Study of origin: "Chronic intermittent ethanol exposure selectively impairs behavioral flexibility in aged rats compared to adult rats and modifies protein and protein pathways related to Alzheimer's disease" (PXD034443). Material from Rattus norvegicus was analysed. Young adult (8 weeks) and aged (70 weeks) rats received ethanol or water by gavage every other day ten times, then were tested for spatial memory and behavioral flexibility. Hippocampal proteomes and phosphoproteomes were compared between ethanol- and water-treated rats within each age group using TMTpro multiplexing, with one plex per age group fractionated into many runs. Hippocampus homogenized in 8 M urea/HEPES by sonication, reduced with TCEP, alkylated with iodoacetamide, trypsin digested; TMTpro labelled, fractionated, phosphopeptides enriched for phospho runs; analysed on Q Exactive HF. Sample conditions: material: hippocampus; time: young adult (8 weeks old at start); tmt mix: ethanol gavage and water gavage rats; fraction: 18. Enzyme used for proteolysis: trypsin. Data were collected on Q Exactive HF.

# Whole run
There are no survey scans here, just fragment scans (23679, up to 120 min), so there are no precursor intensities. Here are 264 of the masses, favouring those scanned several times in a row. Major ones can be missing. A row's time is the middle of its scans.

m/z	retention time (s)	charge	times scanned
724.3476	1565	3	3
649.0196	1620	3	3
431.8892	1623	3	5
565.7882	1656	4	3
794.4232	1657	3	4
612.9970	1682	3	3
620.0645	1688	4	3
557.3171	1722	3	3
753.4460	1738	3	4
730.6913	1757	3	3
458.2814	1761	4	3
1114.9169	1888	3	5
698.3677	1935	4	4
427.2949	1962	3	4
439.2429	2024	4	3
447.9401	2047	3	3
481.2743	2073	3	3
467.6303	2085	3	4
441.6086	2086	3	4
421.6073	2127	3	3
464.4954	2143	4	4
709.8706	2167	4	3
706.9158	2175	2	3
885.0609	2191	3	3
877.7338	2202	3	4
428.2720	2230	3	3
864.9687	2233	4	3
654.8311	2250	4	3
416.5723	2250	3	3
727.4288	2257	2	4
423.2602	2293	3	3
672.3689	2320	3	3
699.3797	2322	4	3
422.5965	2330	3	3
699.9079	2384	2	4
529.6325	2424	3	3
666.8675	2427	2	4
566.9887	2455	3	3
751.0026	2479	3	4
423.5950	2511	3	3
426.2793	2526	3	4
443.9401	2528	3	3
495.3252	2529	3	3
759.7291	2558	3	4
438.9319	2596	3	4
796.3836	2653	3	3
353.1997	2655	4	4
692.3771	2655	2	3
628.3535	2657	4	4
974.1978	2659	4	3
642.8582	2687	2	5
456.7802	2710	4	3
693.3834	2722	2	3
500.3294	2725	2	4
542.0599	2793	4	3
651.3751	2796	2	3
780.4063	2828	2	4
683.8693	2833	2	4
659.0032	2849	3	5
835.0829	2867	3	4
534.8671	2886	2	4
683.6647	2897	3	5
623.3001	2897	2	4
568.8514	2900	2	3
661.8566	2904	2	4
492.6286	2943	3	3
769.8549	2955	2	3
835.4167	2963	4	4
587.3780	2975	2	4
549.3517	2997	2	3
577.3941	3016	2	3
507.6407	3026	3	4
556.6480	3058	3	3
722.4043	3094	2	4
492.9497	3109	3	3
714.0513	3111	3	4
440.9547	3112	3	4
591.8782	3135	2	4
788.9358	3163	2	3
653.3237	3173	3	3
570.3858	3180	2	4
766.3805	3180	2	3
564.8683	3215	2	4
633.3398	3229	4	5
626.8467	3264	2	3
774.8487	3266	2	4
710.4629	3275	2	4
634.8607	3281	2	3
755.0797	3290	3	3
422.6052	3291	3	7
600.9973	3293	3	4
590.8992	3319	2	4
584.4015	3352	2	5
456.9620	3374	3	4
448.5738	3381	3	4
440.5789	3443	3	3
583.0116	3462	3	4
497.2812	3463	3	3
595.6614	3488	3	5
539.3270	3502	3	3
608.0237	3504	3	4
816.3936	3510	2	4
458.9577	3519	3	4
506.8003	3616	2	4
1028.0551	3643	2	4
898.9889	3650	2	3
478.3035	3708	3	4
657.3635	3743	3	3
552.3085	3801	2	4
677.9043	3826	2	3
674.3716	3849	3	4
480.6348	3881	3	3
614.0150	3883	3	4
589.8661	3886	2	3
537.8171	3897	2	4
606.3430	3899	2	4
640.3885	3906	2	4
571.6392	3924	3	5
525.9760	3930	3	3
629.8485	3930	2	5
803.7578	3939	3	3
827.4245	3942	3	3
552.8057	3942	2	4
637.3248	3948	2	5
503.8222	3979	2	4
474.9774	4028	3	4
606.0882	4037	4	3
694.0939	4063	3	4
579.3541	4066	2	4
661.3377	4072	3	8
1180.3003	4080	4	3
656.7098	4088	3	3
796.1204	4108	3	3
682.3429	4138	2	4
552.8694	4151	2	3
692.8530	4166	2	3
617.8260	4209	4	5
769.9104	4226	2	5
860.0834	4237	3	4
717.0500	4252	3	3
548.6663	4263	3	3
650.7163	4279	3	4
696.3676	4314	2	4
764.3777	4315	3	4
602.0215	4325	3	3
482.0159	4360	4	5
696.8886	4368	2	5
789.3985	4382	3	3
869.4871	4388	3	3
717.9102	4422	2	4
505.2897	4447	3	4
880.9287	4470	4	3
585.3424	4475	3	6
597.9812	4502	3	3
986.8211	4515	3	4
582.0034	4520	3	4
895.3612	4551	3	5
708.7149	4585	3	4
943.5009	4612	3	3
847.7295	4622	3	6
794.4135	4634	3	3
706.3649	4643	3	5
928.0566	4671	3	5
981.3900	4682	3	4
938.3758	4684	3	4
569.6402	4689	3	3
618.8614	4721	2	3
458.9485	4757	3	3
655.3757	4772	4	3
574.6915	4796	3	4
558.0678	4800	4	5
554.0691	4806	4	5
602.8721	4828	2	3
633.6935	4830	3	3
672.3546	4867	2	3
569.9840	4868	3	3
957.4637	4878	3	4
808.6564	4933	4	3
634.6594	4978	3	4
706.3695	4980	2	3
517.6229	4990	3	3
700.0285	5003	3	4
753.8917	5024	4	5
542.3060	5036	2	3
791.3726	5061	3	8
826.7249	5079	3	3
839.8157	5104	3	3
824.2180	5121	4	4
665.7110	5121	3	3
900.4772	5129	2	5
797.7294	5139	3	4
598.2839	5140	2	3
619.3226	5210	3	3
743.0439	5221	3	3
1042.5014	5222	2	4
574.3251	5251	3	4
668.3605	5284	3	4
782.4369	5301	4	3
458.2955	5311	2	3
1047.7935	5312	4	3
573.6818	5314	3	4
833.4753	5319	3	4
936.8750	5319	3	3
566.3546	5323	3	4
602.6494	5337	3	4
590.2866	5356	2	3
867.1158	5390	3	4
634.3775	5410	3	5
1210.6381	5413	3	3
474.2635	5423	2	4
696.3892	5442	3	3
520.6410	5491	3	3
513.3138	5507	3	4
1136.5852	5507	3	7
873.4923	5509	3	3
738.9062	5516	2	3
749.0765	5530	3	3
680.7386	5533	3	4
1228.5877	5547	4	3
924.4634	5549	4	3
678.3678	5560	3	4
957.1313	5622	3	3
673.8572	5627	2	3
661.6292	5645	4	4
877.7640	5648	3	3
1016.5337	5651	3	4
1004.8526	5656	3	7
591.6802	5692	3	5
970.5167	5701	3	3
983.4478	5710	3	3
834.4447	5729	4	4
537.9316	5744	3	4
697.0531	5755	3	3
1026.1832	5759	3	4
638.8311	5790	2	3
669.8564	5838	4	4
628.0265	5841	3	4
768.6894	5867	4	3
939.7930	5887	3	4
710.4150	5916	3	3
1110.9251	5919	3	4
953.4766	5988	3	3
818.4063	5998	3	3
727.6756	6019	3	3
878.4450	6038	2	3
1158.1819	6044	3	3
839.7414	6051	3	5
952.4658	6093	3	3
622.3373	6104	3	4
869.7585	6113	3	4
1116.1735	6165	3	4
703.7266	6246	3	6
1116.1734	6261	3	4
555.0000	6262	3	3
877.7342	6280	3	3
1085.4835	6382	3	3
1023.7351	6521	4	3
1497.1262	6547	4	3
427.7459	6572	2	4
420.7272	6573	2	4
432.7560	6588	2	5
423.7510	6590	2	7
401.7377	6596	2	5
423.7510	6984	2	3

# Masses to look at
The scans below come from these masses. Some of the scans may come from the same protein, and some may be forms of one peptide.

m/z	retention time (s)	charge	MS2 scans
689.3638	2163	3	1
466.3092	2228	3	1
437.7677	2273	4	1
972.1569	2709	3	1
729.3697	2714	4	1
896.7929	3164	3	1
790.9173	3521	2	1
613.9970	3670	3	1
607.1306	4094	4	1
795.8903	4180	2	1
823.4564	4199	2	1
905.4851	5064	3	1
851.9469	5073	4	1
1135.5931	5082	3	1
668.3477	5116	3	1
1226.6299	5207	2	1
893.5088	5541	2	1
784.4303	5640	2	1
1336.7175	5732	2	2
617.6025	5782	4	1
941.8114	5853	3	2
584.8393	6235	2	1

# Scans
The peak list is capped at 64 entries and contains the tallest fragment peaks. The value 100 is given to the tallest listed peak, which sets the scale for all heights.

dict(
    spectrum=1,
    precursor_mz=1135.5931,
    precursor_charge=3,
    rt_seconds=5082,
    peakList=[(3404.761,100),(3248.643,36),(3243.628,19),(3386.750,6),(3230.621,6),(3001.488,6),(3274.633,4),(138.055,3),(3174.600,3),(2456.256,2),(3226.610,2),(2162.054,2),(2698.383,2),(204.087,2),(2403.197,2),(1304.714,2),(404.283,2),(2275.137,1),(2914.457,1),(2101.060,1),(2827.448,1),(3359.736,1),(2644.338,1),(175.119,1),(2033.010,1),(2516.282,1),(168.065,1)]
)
Fragment matches: 175.119 [y_1], 404.283 [b_1], 1304.714 [b_9], 2033.010 [b_16], 2101.060 [y_19], 2162.054 [b_17], 2275.137 [b_18], 2403.197 [b_19], 2456.256 [y_22], 2516.282 [b_20], 2644.338 [b_21], 2698.383 [y_24], 2827.448 [y_25], 2914.457 [y_26], 3001.488 [y_27], 3404.761 [precursor]
Best hit: (+304.21)-VSSELEQARPQTSGEEELQLQLALAMSR - 90%
Protein: Epsin-2 (Epn2, Q9Z1Z3)

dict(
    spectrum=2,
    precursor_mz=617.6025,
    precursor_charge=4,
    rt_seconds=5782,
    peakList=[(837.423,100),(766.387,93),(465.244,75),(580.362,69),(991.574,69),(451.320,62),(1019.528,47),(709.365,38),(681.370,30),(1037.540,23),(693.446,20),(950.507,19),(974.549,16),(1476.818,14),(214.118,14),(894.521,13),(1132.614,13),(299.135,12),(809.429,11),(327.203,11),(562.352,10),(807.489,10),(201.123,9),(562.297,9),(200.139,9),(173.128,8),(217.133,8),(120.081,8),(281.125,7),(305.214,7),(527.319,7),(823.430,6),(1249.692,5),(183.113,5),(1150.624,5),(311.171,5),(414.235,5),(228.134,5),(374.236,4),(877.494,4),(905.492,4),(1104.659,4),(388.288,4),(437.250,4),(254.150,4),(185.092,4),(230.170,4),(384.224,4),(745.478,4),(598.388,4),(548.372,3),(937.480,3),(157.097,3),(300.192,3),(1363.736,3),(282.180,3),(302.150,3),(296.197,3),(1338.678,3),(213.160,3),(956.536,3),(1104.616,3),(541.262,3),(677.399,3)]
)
Fragment matches: 120.081 [immonium F], 157.097 [internal PS-CO], 173.128 [internal LS-CO], 183.113 [internal LS-H2O], 185.092 [internal PS], 200.139 [internal NL-CO], 201.123 [internal LS], 213.160 [internal IV], 214.118 [internal VN], 228.134 [internal NL], 281.125 [internal PSN-H2O], 282.180 [internal SIV-H2O], 299.135 [internal PSN], 300.192 [internal SIV], 302.150 [internal PFG], 305.214 [cleaved tag], 327.203 [internal IVN], 414.235 [internal SIVN], 437.250 [a_1], 451.320 [y_1], 465.244 [b_1], 541.262 [internal PSNLE], 562.297 [b_2], 562.352 [y_2-H2O], 580.362 [y_2], 681.370 [a_3], 693.446 [y_3], 709.365 [b_3], 766.387 [b_4], 807.489 [y_4], 809.429 [a_5], 837.423 [b_5], 877.494 [y_5-NH3], 894.521 [y_5], 950.507 [b_6], 974.549 [y_6-NH3], 991.574 [y_6], 1019.528 [b_7-H2O], 1037.540 [b_7], 1104.659 [y_7], 1132.614 [b_8-H2O], 1150.624 [b_8], 1249.692 [b_9], 1363.736 [b_10], 1476.818 [b_11]
Best hit: (+304.21)-C(+57.02)PFGALSIVNLPSNLEK(+304.21) - 99%
Protein: ATP-binding cassette sub-family E member 1 (Abce1, A6IYH8)

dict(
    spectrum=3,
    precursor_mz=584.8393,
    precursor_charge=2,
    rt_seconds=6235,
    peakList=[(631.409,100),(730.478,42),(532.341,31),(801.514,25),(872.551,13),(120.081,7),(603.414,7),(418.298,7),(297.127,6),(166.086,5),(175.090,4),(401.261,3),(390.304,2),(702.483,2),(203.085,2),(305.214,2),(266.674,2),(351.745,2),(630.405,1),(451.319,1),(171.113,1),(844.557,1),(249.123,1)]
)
Fragment matches: 120.081 [immonium F], 166.086 [y_1], 171.113 [internal VA], 175.090 [internal AM-CO], 203.085 [internal AM], 297.127 [y_2], 305.214 [cleaved tag], 390.304 [a_1], 418.298 [b_1], 532.341 [b_2], 603.414 [a_3], 631.409 [b_3], 702.483 [a_4], 730.478 [b_4], 801.514 [b_5], 844.557 [a_6], 872.551 [b_6]
Best hit: (+304.21)-INVVAAMF - 99%
Protein: PH and SEC7 domain-containing protein 1 (Psd, Q9ESQ7)

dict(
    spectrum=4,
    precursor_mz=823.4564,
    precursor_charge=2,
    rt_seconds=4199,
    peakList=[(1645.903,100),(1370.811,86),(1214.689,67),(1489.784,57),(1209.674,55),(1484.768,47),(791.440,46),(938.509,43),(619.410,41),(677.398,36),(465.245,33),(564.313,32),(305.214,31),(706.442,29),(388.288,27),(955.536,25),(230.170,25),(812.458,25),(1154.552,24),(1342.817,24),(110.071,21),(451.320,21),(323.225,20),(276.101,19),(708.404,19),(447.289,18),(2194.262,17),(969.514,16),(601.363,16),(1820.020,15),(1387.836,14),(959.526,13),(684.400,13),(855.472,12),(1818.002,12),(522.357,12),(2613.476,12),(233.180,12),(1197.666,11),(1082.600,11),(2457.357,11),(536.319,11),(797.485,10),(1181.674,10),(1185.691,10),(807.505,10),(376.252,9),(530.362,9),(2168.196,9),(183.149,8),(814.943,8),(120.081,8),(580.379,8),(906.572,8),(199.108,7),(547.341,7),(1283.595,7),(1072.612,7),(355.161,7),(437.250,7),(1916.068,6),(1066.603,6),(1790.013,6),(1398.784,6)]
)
Fragment matches: 120.081 [immonium F], 276.101 [y_2], 305.214 [cleaved tag], 437.250 [a_1], 465.245 [b_1], 536.319 [a_2], 564.313 [b_2], 677.398 [b_3], 708.404 [y_3], 791.440 [b_4], 807.505 [internal LNFK(+304.21)], 814.943 [precursor-NH3^2], 855.472 [y_4], 938.509 [b_5], 969.514 [y_5], 1082.600 [y_6], 1181.674 [y_7], 1342.817 [a_6], 1370.811 [b_6], 1645.903 [precursor]
Best hit: (+304.21)-C(+57.02)VLNFK(+304.21)PC(+57.02) - 99%
Protein: Oxysterol-binding protein-related protein 1 (Osbpl1a, Q8K4M9)

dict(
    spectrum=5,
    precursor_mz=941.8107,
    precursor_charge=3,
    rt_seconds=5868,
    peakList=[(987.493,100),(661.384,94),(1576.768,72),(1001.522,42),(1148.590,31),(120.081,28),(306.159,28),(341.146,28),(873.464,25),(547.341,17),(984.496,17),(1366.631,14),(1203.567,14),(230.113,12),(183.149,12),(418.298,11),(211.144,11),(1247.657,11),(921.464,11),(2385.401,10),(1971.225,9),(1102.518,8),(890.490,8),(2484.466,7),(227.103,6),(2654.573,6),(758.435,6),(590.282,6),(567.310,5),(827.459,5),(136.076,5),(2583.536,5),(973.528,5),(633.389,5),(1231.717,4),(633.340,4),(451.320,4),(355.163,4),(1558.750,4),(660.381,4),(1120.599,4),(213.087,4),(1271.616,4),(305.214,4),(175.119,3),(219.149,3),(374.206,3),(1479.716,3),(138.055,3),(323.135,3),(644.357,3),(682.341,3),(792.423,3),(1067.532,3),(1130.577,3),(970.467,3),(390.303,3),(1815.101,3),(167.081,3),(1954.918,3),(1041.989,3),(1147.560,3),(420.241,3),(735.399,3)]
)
Fragment matches: 120.081 [immonium F], 136.076 [immonium Y], 175.119 [y_1], 183.149 [internal PL-CO], 211.144 [internal PL], 213.087 [internal PN(+0.98)], 305.214 [cleaved tag], 306.159 [y_2], 323.135 [internal ENP-H2O], 341.146 [internal ENP], 355.163 [internal PQE], 374.206 [internal PLY], 390.303 [a_1], 418.298 [b_1], 547.341 [b_2], 567.310 [internal PQEVL], 590.282 [internal PLYTD], 633.340 [y_5], 633.389 [a_3], 644.357 [b_3-NH3], 661.384 [b_3], 682.341 [internal PQEVLD], 758.435 [b_4], 873.464 [b_5], 970.467 [y_8-NH3], 973.528 [a_6], 984.496 [b_6-NH3], 987.493 [y_8], 1001.522 [b_6], 1102.518 [y_9], 1120.599 [a_7], 1130.577 [b_7-H2O], 1148.590 [b_7], 1203.567 [y_10], 1247.657 [b_8], 1366.631 [y_11], 1479.716 [y_12], 1558.750 [y_13-H2O], 1576.768 [y_13]
Best hit: (+304.21)-IENPN(+0.98)QFVPLYTDPQEVLDMR - 98%
Protein: Beta-adducin (Add2, Q05764)

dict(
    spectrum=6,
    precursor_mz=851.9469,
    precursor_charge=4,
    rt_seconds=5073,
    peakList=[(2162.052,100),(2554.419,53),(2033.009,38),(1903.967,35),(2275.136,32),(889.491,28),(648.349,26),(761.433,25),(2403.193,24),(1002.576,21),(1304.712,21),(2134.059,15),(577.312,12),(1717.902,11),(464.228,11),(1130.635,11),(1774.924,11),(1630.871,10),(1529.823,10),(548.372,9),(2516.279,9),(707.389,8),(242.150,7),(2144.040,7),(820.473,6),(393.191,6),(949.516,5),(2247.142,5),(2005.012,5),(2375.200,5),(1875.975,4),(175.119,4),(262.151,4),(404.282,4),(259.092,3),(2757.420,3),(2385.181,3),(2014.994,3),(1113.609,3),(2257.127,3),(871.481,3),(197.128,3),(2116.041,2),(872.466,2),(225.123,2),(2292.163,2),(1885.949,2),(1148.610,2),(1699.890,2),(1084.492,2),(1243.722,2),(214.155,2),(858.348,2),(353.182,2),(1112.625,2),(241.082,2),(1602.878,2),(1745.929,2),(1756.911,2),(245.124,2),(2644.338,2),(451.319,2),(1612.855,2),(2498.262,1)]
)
Same neutral mass as scan 1, at another charge and at about the same time. Recurring here: scan 1's b_9, b_16, b_17, b_18, b_19, b_20, b_21 and y_1.
Fragment matches: 175.119 [y_1], 214.155 [internal LQ-CO], 241.082 [internal EE-H2O], 242.150 [internal LQ], 245.124 [y_2-NH3], 259.092 [internal EE], 262.151 [y_2], 393.191 [y_3], 404.282 [b_1], 464.228 [y_4], 577.312 [y_5], 648.349 [y_6], 707.389 [b_4], 761.433 [y_7], 820.473 [b_5], 871.481 [y_8-H2O], 872.466 [y_8-NH3], 889.491 [y_8], 949.516 [b_6], 1002.576 [y_9], 1112.625 [y_10-H2O], 1113.609 [y_10-NH3], 1130.635 [y_10], 1148.610 [b_8], 1243.722 [y_11], 1304.712 [b_9], 1529.823 [b_11], 1602.878 [a_12], 1612.855 [b_12-H2O], 1630.871 [b_12], 1699.890 [b_13-H2O], 1717.902 [b_13], 1756.911 [b_14-H2O], 1774.924 [b_14], 1875.975 [a_15], 1885.949 [b_15-H2O], 1903.967 [b_15], 2005.012 [a_16], 2014.994 [b_16-H2O], 2033.009 [b_16], 2134.059 [a_17], 2144.040 [b_17-H2O], 2162.052 [b_17], 2247.142 [a_18], 2275.136 [b_18], 2375.200 [a_19], 2385.181 [b_19-H2O], 2403.193 [b_19], 2498.262 [b_20-H2O], 2516.279 [b_20], 2644.338 [b_21], 2757.420 [b_22]
Best hit: (+304.21)-VSSELEQARPQTSGEEELQLQLALAMSR - 99%
Protein: Epsin-2 (Epn2, Q9Z1Z3)

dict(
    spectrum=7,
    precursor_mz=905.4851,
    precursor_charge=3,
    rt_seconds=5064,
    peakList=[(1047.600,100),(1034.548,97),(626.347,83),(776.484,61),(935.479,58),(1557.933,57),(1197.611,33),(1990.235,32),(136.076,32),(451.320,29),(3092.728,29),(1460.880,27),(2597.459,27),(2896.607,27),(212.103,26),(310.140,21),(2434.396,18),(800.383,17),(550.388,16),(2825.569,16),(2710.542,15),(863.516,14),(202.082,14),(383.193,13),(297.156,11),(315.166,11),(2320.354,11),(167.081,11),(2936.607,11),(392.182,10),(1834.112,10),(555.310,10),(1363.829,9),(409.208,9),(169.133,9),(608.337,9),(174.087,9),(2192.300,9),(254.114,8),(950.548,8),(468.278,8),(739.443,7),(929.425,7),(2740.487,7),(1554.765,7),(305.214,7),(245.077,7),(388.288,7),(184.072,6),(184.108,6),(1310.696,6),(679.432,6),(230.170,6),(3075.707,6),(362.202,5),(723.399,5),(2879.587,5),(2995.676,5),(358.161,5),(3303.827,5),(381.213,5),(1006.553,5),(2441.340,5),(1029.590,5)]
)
Fragment matches: 136.076 [immonium Y], 245.077 [internal DE], 305.214 [cleaved tag], 310.140 [internal PPD], 358.161 [internal LDE], 392.182 [internal YLD], 409.208 [internal PPDV], 451.320 [y_1], 468.278 [b_1], 550.388 [y_2], 555.310 [b_2], 608.337 [b_3-H2O], 626.347 [b_3], 679.432 [y_3], 723.399 [b_4], 776.484 [y_4], 863.516 [y_5], 935.479 [b_6], 950.548 [y_6], 1006.553 [a_7], 1029.590 [y_7-H2O], 1034.548 [b_7], 1047.600 [y_7], 1197.611 [b_8], 1310.696 [b_9], 1554.765 [b_11]
Best hit: (+304.21)-YSAPPDVYLDEIPSSPEVK(+304.21) - 99%
Protein: non-specific serine/threonine protein kinase (Wnk2, A0A0G2KAS8)

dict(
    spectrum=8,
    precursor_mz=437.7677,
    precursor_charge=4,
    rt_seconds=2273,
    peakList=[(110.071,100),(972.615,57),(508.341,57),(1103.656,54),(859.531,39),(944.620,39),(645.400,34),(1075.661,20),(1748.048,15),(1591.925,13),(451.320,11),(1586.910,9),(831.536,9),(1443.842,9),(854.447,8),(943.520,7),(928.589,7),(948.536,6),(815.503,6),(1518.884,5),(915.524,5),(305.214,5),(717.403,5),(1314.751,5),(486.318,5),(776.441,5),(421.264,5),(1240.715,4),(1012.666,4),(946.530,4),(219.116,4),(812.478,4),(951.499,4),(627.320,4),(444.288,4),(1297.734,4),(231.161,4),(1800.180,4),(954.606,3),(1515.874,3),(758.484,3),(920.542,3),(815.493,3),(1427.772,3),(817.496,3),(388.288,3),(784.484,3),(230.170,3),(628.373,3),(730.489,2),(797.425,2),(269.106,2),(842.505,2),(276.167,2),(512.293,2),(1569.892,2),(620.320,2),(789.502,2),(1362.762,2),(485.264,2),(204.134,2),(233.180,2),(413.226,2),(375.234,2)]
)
Fragment matches: 110.071 [immonium H], 231.161 [b_1^2], 269.106 [internal MH], 305.214 [cleaved tag], 421.264 [b_5-H2O^2], 451.320 [y_1], 508.341 [y_2], 628.373 [b_3-NH3], 645.400 [b_3], 730.489 [a_4], 758.484 [b_4], 776.441 [y_4], 831.536 [a_5], 842.505 [b_5-NH3], 859.531 [b_5], 944.620 [a_6], 954.606 [b_6-H2O], 972.615 [b_6], 1075.661 [a_7], 1103.656 [b_7], 1240.715 [b_8], 1297.734 [b_9], 1748.048 [precursor]
Best hit: (+304.21)-RPSLTIMHGK(+304.21) - 99%
Protein: Syntaxin binding protein 5L (Stxbp5l, D3ZU84)

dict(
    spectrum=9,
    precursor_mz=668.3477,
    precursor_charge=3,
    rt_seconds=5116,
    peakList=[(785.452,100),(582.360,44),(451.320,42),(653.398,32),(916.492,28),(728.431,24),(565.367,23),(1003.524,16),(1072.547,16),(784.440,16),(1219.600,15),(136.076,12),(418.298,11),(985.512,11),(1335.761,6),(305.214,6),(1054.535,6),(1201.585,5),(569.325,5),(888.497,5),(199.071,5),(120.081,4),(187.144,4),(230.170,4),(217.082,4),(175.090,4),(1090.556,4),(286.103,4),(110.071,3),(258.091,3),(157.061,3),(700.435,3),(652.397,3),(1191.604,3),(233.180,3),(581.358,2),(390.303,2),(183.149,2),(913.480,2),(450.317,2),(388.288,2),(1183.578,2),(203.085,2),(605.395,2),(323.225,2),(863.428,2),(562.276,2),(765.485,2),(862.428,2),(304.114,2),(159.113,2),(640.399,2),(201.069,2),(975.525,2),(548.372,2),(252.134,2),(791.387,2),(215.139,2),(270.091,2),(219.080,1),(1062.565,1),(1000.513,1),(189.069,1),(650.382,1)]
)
Fragment matches: 120.081 [immonium F], 136.076 [immonium Y], 175.090 [internal MA-CO], 189.069 [internal GM], 199.071 [internal SE-H2O], 201.069 [internal MS-H2O], 203.085 [internal MA], 217.082 [internal SE], 219.080 [internal MS], 286.103 [internal SSE-H2O], 304.114 [internal SSE], 305.214 [cleaved tag], 390.303 [a_1], 418.298 [b_1], 451.320 [y_1], 565.367 [b_2], 582.360 [y_2], 653.398 [y_3], 700.435 [a_3], 728.431 [b_3], 784.440 [y_4], 785.452 [b_4], 888.497 [a_5], 913.480 [y_5], 916.492 [b_5], 975.525 [a_6], 985.512 [b_6-H2O], 1000.513 [y_6], 1003.524 [b_6], 1062.565 [a_7], 1072.547 [b_7-H2O], 1090.556 [b_7], 1191.604 [a_8], 1201.585 [b_8-H2O], 1219.600 [b_8]
Best hit: (+304.21)-LFYGMSSEMAMK(+304.21) - 99%
Protein: GMP reductase (Gmpr2, A0A0G2JX25)

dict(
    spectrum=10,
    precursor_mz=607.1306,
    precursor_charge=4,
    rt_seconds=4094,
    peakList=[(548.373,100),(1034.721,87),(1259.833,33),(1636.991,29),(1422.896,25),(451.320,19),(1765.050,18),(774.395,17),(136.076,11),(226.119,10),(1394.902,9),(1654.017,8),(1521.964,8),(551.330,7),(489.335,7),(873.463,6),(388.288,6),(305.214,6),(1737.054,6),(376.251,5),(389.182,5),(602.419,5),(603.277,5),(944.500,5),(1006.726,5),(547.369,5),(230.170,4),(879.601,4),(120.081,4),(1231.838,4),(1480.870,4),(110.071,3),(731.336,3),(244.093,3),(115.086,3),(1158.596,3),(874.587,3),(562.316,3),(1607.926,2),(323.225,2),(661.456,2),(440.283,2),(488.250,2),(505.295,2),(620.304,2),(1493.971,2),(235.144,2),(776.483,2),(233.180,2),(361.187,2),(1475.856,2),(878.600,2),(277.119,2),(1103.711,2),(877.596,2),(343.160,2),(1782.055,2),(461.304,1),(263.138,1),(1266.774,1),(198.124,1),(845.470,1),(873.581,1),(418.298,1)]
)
Fragment matches: 136.076 [immonium Y], 198.124 [internal PQ-CO], 226.119 [internal PQ], 235.144 [internal YV-CO], 244.093 [internal DQ], 263.138 [internal YV], 305.214 [cleaved tag], 343.160 [internal VDQ], 376.251 [b_1], 389.182 [internal PQY], 451.320 [y_1], 488.250 [internal PQYV], 489.335 [b_2], 548.373 [y_2], 602.419 [b_3], 603.277 [internal PQYVD], 661.456 [y_3], 731.336 [internal PQYVDQ], 1006.726 [a_4], 1034.721 [b_4], 1231.838 [a_6], 1259.833 [b_6], 1394.902 [a_7], 1422.896 [b_7], 1493.971 [a_8], 1521.964 [b_8], 1636.991 [b_9], 1737.054 [a_10], 1765.050 [b_10]
Best hit: (+304.21)-AIIK(+304.21)PQYVDQIPK(+304.21) - 99%
Protein: ATP-binding cassette sub-family E member 1 (Abce1, A6IYH8)
Probable second peptide in the scan: (+304.21)-AEGPDVAVDLPK(+304.21) [z=3] - 505.295 [b_2], 562.316 [b_3], 774.395 [b_5], 776.483 [y_4], 873.463 [b_6], 944.500 [b_7], 1158.596 [b_9]

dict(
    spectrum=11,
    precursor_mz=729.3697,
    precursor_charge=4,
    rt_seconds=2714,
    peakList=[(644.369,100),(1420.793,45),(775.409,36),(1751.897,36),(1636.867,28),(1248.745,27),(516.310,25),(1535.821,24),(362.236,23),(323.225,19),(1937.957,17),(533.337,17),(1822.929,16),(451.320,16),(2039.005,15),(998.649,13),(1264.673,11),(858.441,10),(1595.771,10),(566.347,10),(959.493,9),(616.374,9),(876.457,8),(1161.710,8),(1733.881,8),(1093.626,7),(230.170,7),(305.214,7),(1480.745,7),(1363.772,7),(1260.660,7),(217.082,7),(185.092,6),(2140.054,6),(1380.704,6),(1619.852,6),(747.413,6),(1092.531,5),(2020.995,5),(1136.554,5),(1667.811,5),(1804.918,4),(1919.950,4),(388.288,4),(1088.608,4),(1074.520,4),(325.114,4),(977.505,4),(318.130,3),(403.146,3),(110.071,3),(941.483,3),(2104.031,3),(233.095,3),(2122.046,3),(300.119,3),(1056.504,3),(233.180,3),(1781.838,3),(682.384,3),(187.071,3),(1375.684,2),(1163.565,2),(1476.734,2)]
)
Fragment matches: 187.071 [internal N(+0.98)A], 217.082 [internal TN(+0.98)], 233.095 [internal MT], 300.119 [internal TTN(+0.98)-H2O], 305.214 [cleaved tag], 318.130 [internal TTN(+0.98)], 362.236 [b_1], 403.146 [internal TN(+0.98)AD], 451.320 [y_1], 516.310 [b_3], 566.347 [y_2], 616.374 [a_4], 644.369 [b_4], 682.384 [y_6^2], 747.413 [a_5], 775.409 [b_5], 858.441 [b_6-H2O], 876.457 [b_6], 959.493 [b_7-H2O], 977.505 [b_7], 998.649 [y_3], 1074.520 [b_8-H2O], 1092.531 [b_8], 1161.710 [y_4], 1163.565 [b_9], 1248.745 [y_5], 1363.772 [y_6], 1420.793 [y_7], 1535.821 [y_8], 1619.852 [y_9-NH3], 1636.867 [y_9], 1733.881 [y_10-H2O], 1751.897 [y_10], 1804.918 [y_11-H2O], 1822.929 [y_11], 1919.950 [y_12-H2O], 1937.957 [y_12], 2020.995 [y_13-H2O], 2039.005 [y_13], 2122.046 [y_14-H2O], 2140.054 [y_14]
Best hit: (+304.21)-GPGQMTTN(+0.98)ADTDGDSYK(+304.21)DK(+304.21) - 99%
Protein: Beta-adducin (Add2, Q05764)

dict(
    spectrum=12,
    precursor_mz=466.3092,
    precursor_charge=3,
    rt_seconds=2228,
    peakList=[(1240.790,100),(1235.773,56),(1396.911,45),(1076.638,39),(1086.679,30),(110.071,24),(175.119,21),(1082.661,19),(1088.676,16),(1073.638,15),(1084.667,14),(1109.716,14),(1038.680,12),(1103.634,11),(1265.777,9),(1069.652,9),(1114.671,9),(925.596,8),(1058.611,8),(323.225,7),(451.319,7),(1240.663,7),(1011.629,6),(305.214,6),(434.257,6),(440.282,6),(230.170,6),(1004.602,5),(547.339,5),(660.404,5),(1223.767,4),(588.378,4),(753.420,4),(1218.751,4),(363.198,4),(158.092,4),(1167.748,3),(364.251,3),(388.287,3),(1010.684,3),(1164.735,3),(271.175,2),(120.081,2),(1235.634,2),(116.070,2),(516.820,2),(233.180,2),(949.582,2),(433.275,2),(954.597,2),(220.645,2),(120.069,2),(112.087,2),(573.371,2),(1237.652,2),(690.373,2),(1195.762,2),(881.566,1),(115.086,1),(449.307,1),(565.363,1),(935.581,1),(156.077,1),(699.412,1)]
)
Fragment matches: 112.087 [immonium R-NH3], 158.092 [y_1-NH3], 175.119 [y_1], 271.175 [y_2-NH3], 305.214 [cleaved tag], 573.371 [y_5], 660.404 [y_6], 925.596 [b_3], 1010.684 [a_4], 1038.680 [b_4], 1109.716 [b_5], 1396.911 [precursor]
Best hit: (+304.21)-K(+304.21)STIALR - 90%
Protein: non-specific serine/threonine protein kinase (Wnk2, A0A0G2KAS8)

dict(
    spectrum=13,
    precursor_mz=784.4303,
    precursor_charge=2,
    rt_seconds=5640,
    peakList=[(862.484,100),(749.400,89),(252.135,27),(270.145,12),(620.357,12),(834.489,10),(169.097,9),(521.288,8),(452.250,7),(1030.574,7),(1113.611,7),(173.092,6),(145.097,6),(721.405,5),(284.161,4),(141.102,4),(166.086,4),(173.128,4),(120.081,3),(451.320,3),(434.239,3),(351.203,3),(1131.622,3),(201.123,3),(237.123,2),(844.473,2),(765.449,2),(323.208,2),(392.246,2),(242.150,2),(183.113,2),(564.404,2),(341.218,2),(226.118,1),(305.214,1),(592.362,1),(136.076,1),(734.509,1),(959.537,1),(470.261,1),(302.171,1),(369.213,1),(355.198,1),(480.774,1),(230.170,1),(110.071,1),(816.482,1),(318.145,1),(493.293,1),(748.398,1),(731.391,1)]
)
Fragment matches: 120.081 [immonium F], 141.102 [internal PA-CO], 145.097 [internal AT-CO], 166.086 [y_1], 169.097 [internal PA], 173.092 [internal AT], 173.128 [internal TV-CO], 183.113 [internal TV-H2O], 201.123 [internal TV], 237.123 [y_2], 252.135 [internal PAT-H2O], 270.145 [internal PAT], 284.161 [internal TVT-H2O], 302.171 [internal TVT], 305.214 [cleaved tag], 369.213 [internal PATV], 392.246 [b_1], 470.261 [internal PATVT], 493.293 [a_2], 521.288 [b_2], 592.362 [a_3], 620.357 [b_3], 721.405 [a_4], 731.391 [b_4-H2O], 749.400 [b_4], 834.489 [a_5], 844.473 [b_5-H2O], 862.484 [b_5], 959.537 [b_6], 1030.574 [b_7], 1113.611 [b_8-H2O], 1131.622 [b_8]
Best hit: (+304.21)-SEVEIPATVTAF - 99%
Protein: Beta-adducin (Add2, Q05764)

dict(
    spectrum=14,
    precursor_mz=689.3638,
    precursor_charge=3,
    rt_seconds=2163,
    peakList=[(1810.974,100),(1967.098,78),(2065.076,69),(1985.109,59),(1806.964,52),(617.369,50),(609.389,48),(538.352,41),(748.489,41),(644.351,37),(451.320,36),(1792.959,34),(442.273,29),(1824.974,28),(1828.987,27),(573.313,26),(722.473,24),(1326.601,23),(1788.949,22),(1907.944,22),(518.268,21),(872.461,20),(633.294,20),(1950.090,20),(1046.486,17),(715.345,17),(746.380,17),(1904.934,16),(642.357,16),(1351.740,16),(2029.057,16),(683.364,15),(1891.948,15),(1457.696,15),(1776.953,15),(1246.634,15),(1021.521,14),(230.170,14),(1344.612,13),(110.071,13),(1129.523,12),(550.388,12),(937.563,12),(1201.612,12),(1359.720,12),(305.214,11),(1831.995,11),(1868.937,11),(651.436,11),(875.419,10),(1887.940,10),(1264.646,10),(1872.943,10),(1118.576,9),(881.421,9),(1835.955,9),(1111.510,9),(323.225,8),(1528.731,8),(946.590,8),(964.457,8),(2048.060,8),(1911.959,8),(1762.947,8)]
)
Fragment matches: 305.214 [cleaved tag], 451.320 [y_1], 538.352 [y_2], 609.389 [y_3], 617.369 [b_3-H3PO4], 683.364 [precursor-H2O^3], 715.345 [b_3], 722.473 [y_4], 881.421 [b_5-H2O], 937.563 [y_6], 1111.510 [b_7-H2O], 1118.576 [b_8-H3PO4], 1129.523 [b_7], 1246.634 [b_9-H3PO4], 1326.601 [b_9-H2O], 1344.612 [b_9], 1351.740 [y_10], 1359.720 [b_10-H3PO4], 1457.696 [b_10], 1528.731 [b_11]
Best hit: (+304.21)-SRS(+79.97)PSTESQLASK(+304.21) - 75%
Protein: Beta-adducin (Add2, Q05764), if the peptide is right

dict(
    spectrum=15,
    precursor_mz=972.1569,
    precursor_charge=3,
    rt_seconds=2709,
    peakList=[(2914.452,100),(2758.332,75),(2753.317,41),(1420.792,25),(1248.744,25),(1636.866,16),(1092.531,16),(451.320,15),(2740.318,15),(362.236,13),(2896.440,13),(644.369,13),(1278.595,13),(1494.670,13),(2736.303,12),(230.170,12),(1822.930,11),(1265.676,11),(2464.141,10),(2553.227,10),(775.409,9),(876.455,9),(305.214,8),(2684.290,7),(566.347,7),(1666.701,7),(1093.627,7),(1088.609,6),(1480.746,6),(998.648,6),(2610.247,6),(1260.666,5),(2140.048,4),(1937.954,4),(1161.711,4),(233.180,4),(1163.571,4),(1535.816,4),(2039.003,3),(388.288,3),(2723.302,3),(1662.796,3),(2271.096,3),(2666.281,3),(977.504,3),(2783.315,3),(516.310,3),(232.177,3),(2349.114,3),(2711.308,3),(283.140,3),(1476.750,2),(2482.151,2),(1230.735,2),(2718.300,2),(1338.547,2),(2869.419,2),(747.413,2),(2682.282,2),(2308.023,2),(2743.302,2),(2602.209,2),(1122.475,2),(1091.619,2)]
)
Same neutral mass as scan 11, in a different charge state and at about the same time. Shared peaks include scan 11's y_5, y_7, y_8, y_9, y_11, y_12, y_13 and y_14.
Fragment matches: 283.140 [internal PGQ], 305.214 [cleaved tag], 362.236 [b_1], 451.320 [y_1], 516.310 [b_3], 566.347 [y_2], 644.369 [b_4], 747.413 [a_5], 775.409 [b_5], 876.455 [b_6], 977.504 [b_7], 998.648 [y_3], 1092.531 [b_8], 1161.711 [y_4], 1163.571 [b_9], 1230.735 [y_5-H2O], 1248.744 [y_5], 1278.595 [b_10], 1420.792 [y_7], 1494.670 [b_12], 1535.816 [y_8], 1636.866 [y_9], 1822.930 [y_11], 1937.954 [y_12], 2039.003 [y_13], 2140.048 [y_14], 2271.096 [y_15], 2349.114 [b_17], 2464.141 [b_18], 2553.227 [y_18], 2914.452 [precursor]
Best hit: (+304.21)-GPGQMTTN(+0.98)ADTDGDSYK(+304.21)DK(+304.21) - 99%
Protein: Beta-adducin (Add2, Q05764)

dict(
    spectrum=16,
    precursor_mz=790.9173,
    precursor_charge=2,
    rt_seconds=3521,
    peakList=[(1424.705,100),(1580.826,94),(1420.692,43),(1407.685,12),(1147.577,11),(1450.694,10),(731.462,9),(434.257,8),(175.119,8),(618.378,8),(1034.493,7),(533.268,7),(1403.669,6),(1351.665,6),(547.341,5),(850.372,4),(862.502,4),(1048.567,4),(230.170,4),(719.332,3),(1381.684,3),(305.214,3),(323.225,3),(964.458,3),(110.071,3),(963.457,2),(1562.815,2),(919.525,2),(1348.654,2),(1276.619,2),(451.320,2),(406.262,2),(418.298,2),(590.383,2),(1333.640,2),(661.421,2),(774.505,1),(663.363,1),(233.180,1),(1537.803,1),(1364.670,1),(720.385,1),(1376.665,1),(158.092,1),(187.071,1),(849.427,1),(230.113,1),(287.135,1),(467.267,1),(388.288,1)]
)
Fragment matches: 158.092 [y_1-NH3], 175.119 [y_1], 287.135 [y_2-NH3], 305.214 [cleaved tag], 406.262 [a_1], 434.257 [b_1], 533.268 [y_4], 547.341 [b_2], 590.383 [a_3], 618.378 [b_3], 719.332 [y_6], 731.462 [b_4], 850.372 [y_7], 862.502 [b_5], 919.525 [b_6], 963.457 [y_8], 964.458 [y_8 M+1], 1034.493 [y_9], 1048.567 [b_7], 1147.577 [y_10], 1580.826 [precursor]
Best hit: (+304.21)-ELALMGETQER - 99%
Protein: PH and SEC7 domain-containing protein 1 (Psd, Q9ESQ7)

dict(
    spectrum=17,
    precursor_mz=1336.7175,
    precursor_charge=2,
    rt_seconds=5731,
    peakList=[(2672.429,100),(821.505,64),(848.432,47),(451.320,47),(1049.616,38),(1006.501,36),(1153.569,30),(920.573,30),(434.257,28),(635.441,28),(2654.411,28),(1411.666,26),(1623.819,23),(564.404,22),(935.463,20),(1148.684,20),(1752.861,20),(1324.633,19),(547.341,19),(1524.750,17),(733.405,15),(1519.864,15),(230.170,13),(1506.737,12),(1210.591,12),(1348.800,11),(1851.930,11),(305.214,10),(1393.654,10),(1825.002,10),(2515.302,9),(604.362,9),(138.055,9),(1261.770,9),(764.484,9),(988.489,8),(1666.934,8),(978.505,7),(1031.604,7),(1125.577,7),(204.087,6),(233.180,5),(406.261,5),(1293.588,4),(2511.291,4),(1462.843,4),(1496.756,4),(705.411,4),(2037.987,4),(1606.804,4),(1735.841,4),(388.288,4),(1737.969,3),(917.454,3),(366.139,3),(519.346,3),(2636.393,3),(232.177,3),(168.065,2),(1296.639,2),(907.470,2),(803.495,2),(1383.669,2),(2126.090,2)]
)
Fragment matches: 305.214 [cleaved tag], 406.261 [a_1], 434.257 [b_1], 451.320 [y_1], 519.346 [a_2], 547.341 [b_2], 564.404 [y_2], 604.362 [b_3], 635.441 [y_3], 705.411 [a_4], 733.405 [b_4], 764.484 [y_4], 803.495 [y_5-H2O], 821.505 [y_5], 848.432 [b_5], 907.470 [a_6], 917.454 [b_6-H2O], 920.573 [y_6], 935.463 [b_6], 978.505 [a_7], 988.489 [b_7-H2O], 1006.501 [b_7], 1031.604 [y_7-H2O], 1049.616 [y_7], 1125.577 [a_8], 1148.684 [y_8], 1153.569 [b_8], 1210.591 [b_9], 1261.770 [y_9], 1296.639 [a_10], 1324.633 [b_10], 1348.800 [y_10], 1383.669 [a_11], 1393.654 [b_11-H2O], 1411.666 [b_11], 1462.843 [y_11], 1496.756 [a_12], 1506.737 [b_12-H2O], 1519.864 [y_12], 1524.750 [b_12], 1606.804 [b_13-NH3], 1623.819 [b_13], 1666.934 [y_13], 1735.841 [b_14-NH3], 1737.969 [y_14], 1752.861 [b_14], 1825.002 [y_15], 1851.930 [b_15], 2037.987 [b_17], 2126.090 [y_18], 2672.429 [precursor]
Best hit: (+304.21)-ELGEDSAFGNSLVEVGEALK(+304.21) - 99%
Protein: Endophilin-A3 (Sh3gl3, O35180)

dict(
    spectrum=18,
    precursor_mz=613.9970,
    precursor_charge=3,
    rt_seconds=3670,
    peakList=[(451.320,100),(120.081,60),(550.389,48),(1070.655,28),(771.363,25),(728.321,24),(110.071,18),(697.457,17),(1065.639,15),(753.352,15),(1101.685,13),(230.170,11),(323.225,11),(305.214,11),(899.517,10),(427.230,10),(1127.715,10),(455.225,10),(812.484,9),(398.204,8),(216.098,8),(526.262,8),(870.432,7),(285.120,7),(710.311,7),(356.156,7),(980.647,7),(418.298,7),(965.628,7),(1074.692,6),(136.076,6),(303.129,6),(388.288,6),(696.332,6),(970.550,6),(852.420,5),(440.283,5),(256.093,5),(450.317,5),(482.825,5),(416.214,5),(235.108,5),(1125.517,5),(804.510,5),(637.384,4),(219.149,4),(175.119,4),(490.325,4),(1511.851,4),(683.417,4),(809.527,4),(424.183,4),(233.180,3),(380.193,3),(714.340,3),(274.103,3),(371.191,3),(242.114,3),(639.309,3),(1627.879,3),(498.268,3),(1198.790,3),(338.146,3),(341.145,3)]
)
Fragment matches: 120.081 [immonium F], 216.098 [b_2], 242.114 [internal PGS], 256.093 [internal ASD-H2O], 274.103 [internal ASD], 285.120 [b_3-H2O], 303.129 [b_3], 305.214 [cleaved tag], 356.156 [internal PGSGG], 398.204 [b_4-H2O], 416.214 [b_4], 451.320 [y_1], 455.225 [internal PGSGGV], 550.389 [y_2], 639.309 [b_7-H2O], 696.332 [b_8-H2O], 697.457 [y_3], 714.340 [b_8], 753.352 [b_9-H2O], 771.363 [b_9], 812.484 [y_4], 852.420 [b_10-H2O], 870.432 [b_10], 899.517 [y_5], 970.550 [y_6], 1125.517 [b_13-H2O]
Best hit: QSSLPGSGGVASDFVK(+304.21) - 99%
Protein: non-specific serine/threonine protein kinase (Wnk2, A0A0G2KAS8)

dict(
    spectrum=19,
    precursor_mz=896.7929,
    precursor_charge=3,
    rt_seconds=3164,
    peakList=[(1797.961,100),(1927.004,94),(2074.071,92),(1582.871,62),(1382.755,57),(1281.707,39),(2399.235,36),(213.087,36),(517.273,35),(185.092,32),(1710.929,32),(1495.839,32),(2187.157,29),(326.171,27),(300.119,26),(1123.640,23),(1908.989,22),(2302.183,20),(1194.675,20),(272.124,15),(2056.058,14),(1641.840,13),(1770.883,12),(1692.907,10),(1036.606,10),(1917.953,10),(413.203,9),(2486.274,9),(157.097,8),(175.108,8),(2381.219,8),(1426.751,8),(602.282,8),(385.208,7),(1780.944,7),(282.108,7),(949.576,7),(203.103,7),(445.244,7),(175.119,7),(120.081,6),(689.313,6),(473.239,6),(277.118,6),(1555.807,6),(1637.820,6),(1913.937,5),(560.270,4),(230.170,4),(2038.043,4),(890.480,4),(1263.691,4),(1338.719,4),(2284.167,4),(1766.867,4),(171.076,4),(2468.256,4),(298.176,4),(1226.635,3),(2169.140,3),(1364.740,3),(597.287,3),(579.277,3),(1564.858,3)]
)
Fragment matches: 120.081 [immonium F], 175.108 [a_2], 175.119 [y_1], 185.092 [b_2-H2O], 203.103 [b_2], 213.087 [internal PD], 272.124 [b_3-H2O], 277.118 [internal FE], 282.108 [internal SPD-H2O], 300.119 [internal SPD], 326.171 [internal PDL], 413.203 [internal SPDL], 473.239 [internal PDLF], 517.273 [y_5], 597.287 [b_6-H2O], 602.282 [internal PDLFE], 689.313 [internal PDLFES], 890.480 [y_15-H2O^2], 949.576 [y_6], 1036.606 [y_7], 1123.640 [y_8], 1194.675 [y_9], 1263.691 [y_10-H2O], 1281.707 [y_10], 1364.740 [y_11-H2O], 1382.755 [y_11], 1495.839 [y_12], 1564.858 [y_13-H2O], 1582.871 [y_13], 1692.907 [y_14-H2O], 1710.929 [y_14], 1780.944 [y_15-NH3], 1797.961 [y_15], 1908.989 [y_16-H2O], 1927.004 [y_16], 2056.058 [y_17-H2O], 2074.071 [y_17], 2169.140 [y_18-H2O], 2187.157 [y_18], 2284.167 [y_19-H2O], 2302.183 [y_19], 2381.219 [y_20-H2O], 2399.235 [y_20], 2468.256 [y_21-H2O], 2486.274 [y_21]
Best hit: TTSPDLFESQSLTSASSK(+304.21)PSSAR - 99%
Protein: Epsin-2 (Epn2, Q9Z1Z3)

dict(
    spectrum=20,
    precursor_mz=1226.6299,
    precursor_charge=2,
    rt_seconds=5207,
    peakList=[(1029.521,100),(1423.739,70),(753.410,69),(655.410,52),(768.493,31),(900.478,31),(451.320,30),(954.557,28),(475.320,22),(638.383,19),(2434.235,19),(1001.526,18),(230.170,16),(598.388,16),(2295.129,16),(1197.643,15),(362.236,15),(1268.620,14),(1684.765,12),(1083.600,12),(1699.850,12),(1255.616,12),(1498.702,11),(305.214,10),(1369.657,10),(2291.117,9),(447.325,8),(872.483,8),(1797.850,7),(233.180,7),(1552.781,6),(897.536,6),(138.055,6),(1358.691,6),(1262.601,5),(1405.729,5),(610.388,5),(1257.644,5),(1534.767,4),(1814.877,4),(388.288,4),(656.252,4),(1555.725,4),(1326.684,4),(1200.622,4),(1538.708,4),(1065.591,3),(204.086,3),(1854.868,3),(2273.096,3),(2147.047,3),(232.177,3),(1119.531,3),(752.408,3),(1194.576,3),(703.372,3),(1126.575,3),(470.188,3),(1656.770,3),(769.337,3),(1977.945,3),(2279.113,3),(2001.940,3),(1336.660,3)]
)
Fragment matches: 305.214 [cleaved tag], 362.236 [b_1], 447.325 [a_2], 451.320 [y_1], 470.188 [internal EPEN], 475.320 [b_2], 598.388 [y_2], 610.388 [a_3], 638.383 [b_3], 655.410 [y_3], 656.252 [internal PENEGE], 703.372 [y_10-H2O^2], 753.410 [b_4], 768.493 [y_4], 872.483 [a_5], 897.536 [y_5], 900.478 [b_5], 954.557 [y_6], 1001.526 [a_6], 1029.521 [b_6], 1065.591 [y_7-H2O], 1083.600 [y_7], 1126.575 [b_7], 1197.643 [y_8], 1255.616 [b_8], 1326.684 [y_9], 1369.657 [b_9], 1405.729 [y_10-H2O], 1423.739 [y_10], 1498.702 [b_10], 1534.767 [y_11-H2O], 1538.708 [b_11-NH3], 1552.781 [y_11], 1555.725 [b_11], 1656.770 [a_12], 1684.765 [b_12], 1699.850 [y_12], 1797.850 [b_13], 1814.877 [y_13], 1854.868 [b_14], 1977.945 [y_14], 2001.940 [b_15]
Best hit: (+304.21)-GLYDFEPENEGELGFK(+304.21) - 99%
Protein: Endophilin-A3 (Sh3gl3, O35180)

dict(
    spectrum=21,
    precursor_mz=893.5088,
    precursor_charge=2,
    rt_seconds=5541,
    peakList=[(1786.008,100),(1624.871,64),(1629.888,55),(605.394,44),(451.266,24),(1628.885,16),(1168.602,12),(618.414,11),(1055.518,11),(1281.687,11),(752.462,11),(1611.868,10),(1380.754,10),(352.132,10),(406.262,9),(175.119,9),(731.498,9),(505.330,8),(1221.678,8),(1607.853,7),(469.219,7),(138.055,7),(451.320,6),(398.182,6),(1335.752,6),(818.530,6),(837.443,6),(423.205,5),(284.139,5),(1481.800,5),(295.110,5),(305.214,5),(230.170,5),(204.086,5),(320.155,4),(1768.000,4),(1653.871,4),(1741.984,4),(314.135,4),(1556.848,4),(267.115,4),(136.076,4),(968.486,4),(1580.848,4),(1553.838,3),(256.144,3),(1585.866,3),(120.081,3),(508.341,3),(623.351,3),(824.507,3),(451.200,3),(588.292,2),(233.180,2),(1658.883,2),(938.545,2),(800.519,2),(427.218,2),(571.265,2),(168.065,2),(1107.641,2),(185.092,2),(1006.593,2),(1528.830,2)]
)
Fragment matches: 136.076 [immonium Y], 175.119 [y_1], 305.214 [cleaved tag], 406.262 [b_1], 451.266 [y_3], 505.330 [b_2], 618.414 [b_3], 731.498 [b_4], 800.519 [b_5-H2O], 818.530 [b_5], 837.443 [y_7], 968.486 [y_8], 1006.593 [b_7], 1055.518 [y_9], 1107.641 [b_8], 1168.602 [y_10], 1281.687 [y_11], 1335.752 [b_10], 1380.754 [y_12], 1786.008 [precursor]
Best hit: (+304.21)-TVLLSMGTIDLYR - 99%
Protein: Syntaxin binding protein 5L (Stxbp5l, D3ZU84)

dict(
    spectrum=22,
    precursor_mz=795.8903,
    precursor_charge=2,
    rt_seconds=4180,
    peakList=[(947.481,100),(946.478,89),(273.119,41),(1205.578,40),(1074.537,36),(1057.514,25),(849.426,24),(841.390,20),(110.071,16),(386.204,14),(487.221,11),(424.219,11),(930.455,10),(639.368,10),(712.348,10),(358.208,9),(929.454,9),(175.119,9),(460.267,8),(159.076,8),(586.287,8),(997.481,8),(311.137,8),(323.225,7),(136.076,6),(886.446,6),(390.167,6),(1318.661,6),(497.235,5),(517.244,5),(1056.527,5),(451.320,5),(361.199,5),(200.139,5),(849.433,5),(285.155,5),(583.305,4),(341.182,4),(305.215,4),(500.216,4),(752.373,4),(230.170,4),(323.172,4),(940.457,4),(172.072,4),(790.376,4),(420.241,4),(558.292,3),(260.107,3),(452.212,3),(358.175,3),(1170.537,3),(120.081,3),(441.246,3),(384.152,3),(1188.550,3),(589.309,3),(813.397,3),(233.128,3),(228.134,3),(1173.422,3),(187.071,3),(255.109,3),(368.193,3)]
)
Fragment matches: 136.076 [immonium Y], 159.076 [b_2], 172.072 [internal GN], 175.119 [y_1], 200.139 [internal NL-CO], 228.134 [internal NL], 255.109 [b_3-H2O], 260.107 [internal MQ], 273.119 [b_3], 285.155 [internal GNL], 323.172 [internal QPP], 358.175 [internal PPY], 358.208 [a_4], 361.199 [y_2], 368.193 [b_4-H2O], 386.204 [b_4], 390.167 [internal PYE], 460.267 [y_3], 487.221 [internal PPYE], 500.216 [b_5-NH3], 517.244 [b_5], 586.287 [internal PPYEV], 589.309 [y_4], 752.373 [y_5], 849.426 [y_6], 929.454 [y_7-NH3], 930.455 [y_7-NH3 M+1], 946.478 [y_7], 947.481 [y_7 M+1], 1056.527 [y_8-H2O], 1057.514 [y_8-NH3], 1074.537 [y_8], 1188.550 [y_9-NH3], 1205.578 [y_9], 1318.661 [y_10]
Best hit: TGNLMQPPYEVWR - 99%
Protein: Syntaxin binding protein 5L (Stxbp5l, D3ZU84)

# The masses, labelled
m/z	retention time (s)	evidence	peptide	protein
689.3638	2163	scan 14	(+304.21)-SRS(+79.97)PSTESQLASK(+304.21) (uncertain)	Add2, if the peptide is right
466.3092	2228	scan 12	(+304.21)-K(+304.21)STIALR	Wnk2
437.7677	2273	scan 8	(+304.21)-RPSLTIMHGK(+304.21)	Stxbp5l
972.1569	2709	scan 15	(+304.21)-GPGQMTTN(+0.98)ADTDGDSYK(+304.21)DK(+304.21)	Add2
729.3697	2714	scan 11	(+304.21)-GPGQMTTN(+0.98)ADTDGDSYK(+304.21)DK(+304.21)	Add2
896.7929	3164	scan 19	TTSPDLFESQSLTSASSK(+304.21)PSSAR	Epn2
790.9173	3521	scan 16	(+304.21)-ELALMGETQER	Psd
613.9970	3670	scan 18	QSSLPGSGGVASDFVK(+304.21)	Wnk2
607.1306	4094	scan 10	(+304.21)-AIIK(+304.21)PQYVDQIPK(+304.21)	Abce1
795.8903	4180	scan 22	TGNLMQPPYEVWR	Stxbp5l
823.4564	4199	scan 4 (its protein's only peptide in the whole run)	(+304.21)-C(+57.02)VLNFK(+304.21)PC(+57.02)	Osbpl1a (rests on one peptide)
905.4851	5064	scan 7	(+304.21)-YSAPPDVYLDEIPSSPEVK(+304.21)	Wnk2
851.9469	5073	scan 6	(+304.21)-VSSELEQARPQTSGEEELQLQLALAMSR	Epn2
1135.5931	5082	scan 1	(+304.21)-VSSELEQARPQTSGEEELQLQLALAMSR	Epn2
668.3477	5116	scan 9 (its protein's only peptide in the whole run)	(+304.21)-LFYGMSSEMAMK(+304.21)	Gmpr2 (rests on one peptide)
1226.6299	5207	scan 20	(+304.21)-GLYDFEPENEGELGFK(+304.21)	Sh3gl3
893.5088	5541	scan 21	(+304.21)-TVLLSMGTIDLYR	Stxbp5l
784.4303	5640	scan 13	(+304.21)-SEVEIPATVTAF	Add2
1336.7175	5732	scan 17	(+304.21)-ELGEDSAFGNSLVEVGEALK(+304.21)	Sh3gl3
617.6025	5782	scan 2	(+304.21)-C(+57.02)PFGALSIVNLPSNLEK(+304.21)	Abce1
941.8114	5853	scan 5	(+304.21)-IENPN(+0.98)QFVPLYTDPQEVLDMR	Add2
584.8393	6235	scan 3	(+304.21)-INVVAAMF	Psd

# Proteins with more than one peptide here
- Scans 1, 6 and 19: 2 peptides of Epsin-2 (Epn2, Q9Z1Z3). These scans cover residues 204-231 and 429-451 of its 583 residues.
- Scans 2 and 10: 2 peptides of ATP-binding cassette sub-family E member 1 (Abce1, A6IYH8). These scans cover residues 65-81 and 166-178 of its 599 residues.
- Scans 3 and 16: 2 peptides of PH and SEC7 domain-containing protein 1 (Psd, Q9ESQ7). These scans cover residues 240-250 and 489-496 of its 649 residues.
- Scans 5, 11, 13 and 15: 3 peptides of Beta-adducin (Add2, Q05764). These scans cover residues 396-407, 479-499 and 664-682 of its 725 residues. Scan 14 may belong here too.
- Scans 7, 12 and 18: 3 peptides of non-specific serine/threonine protein kinase (Wnk2, A0A0G2KAS8). These scans cover residues 471-477, 1716-1734 and 1772-1787 of its 2153 residues.
- Scans 8, 21 and 22: 3 peptides of Syntaxin binding protein 5L (Stxbp5l, D3ZU84). These scans cover residues 336-345, 670-682 and 904-916 of its 1185 residues.
- Scans 17 and 20: 2 peptides of Endophilin-A3 (Sh3gl3, O35180). These scans cover residues 103-122 and 292-307 of its 347 residues.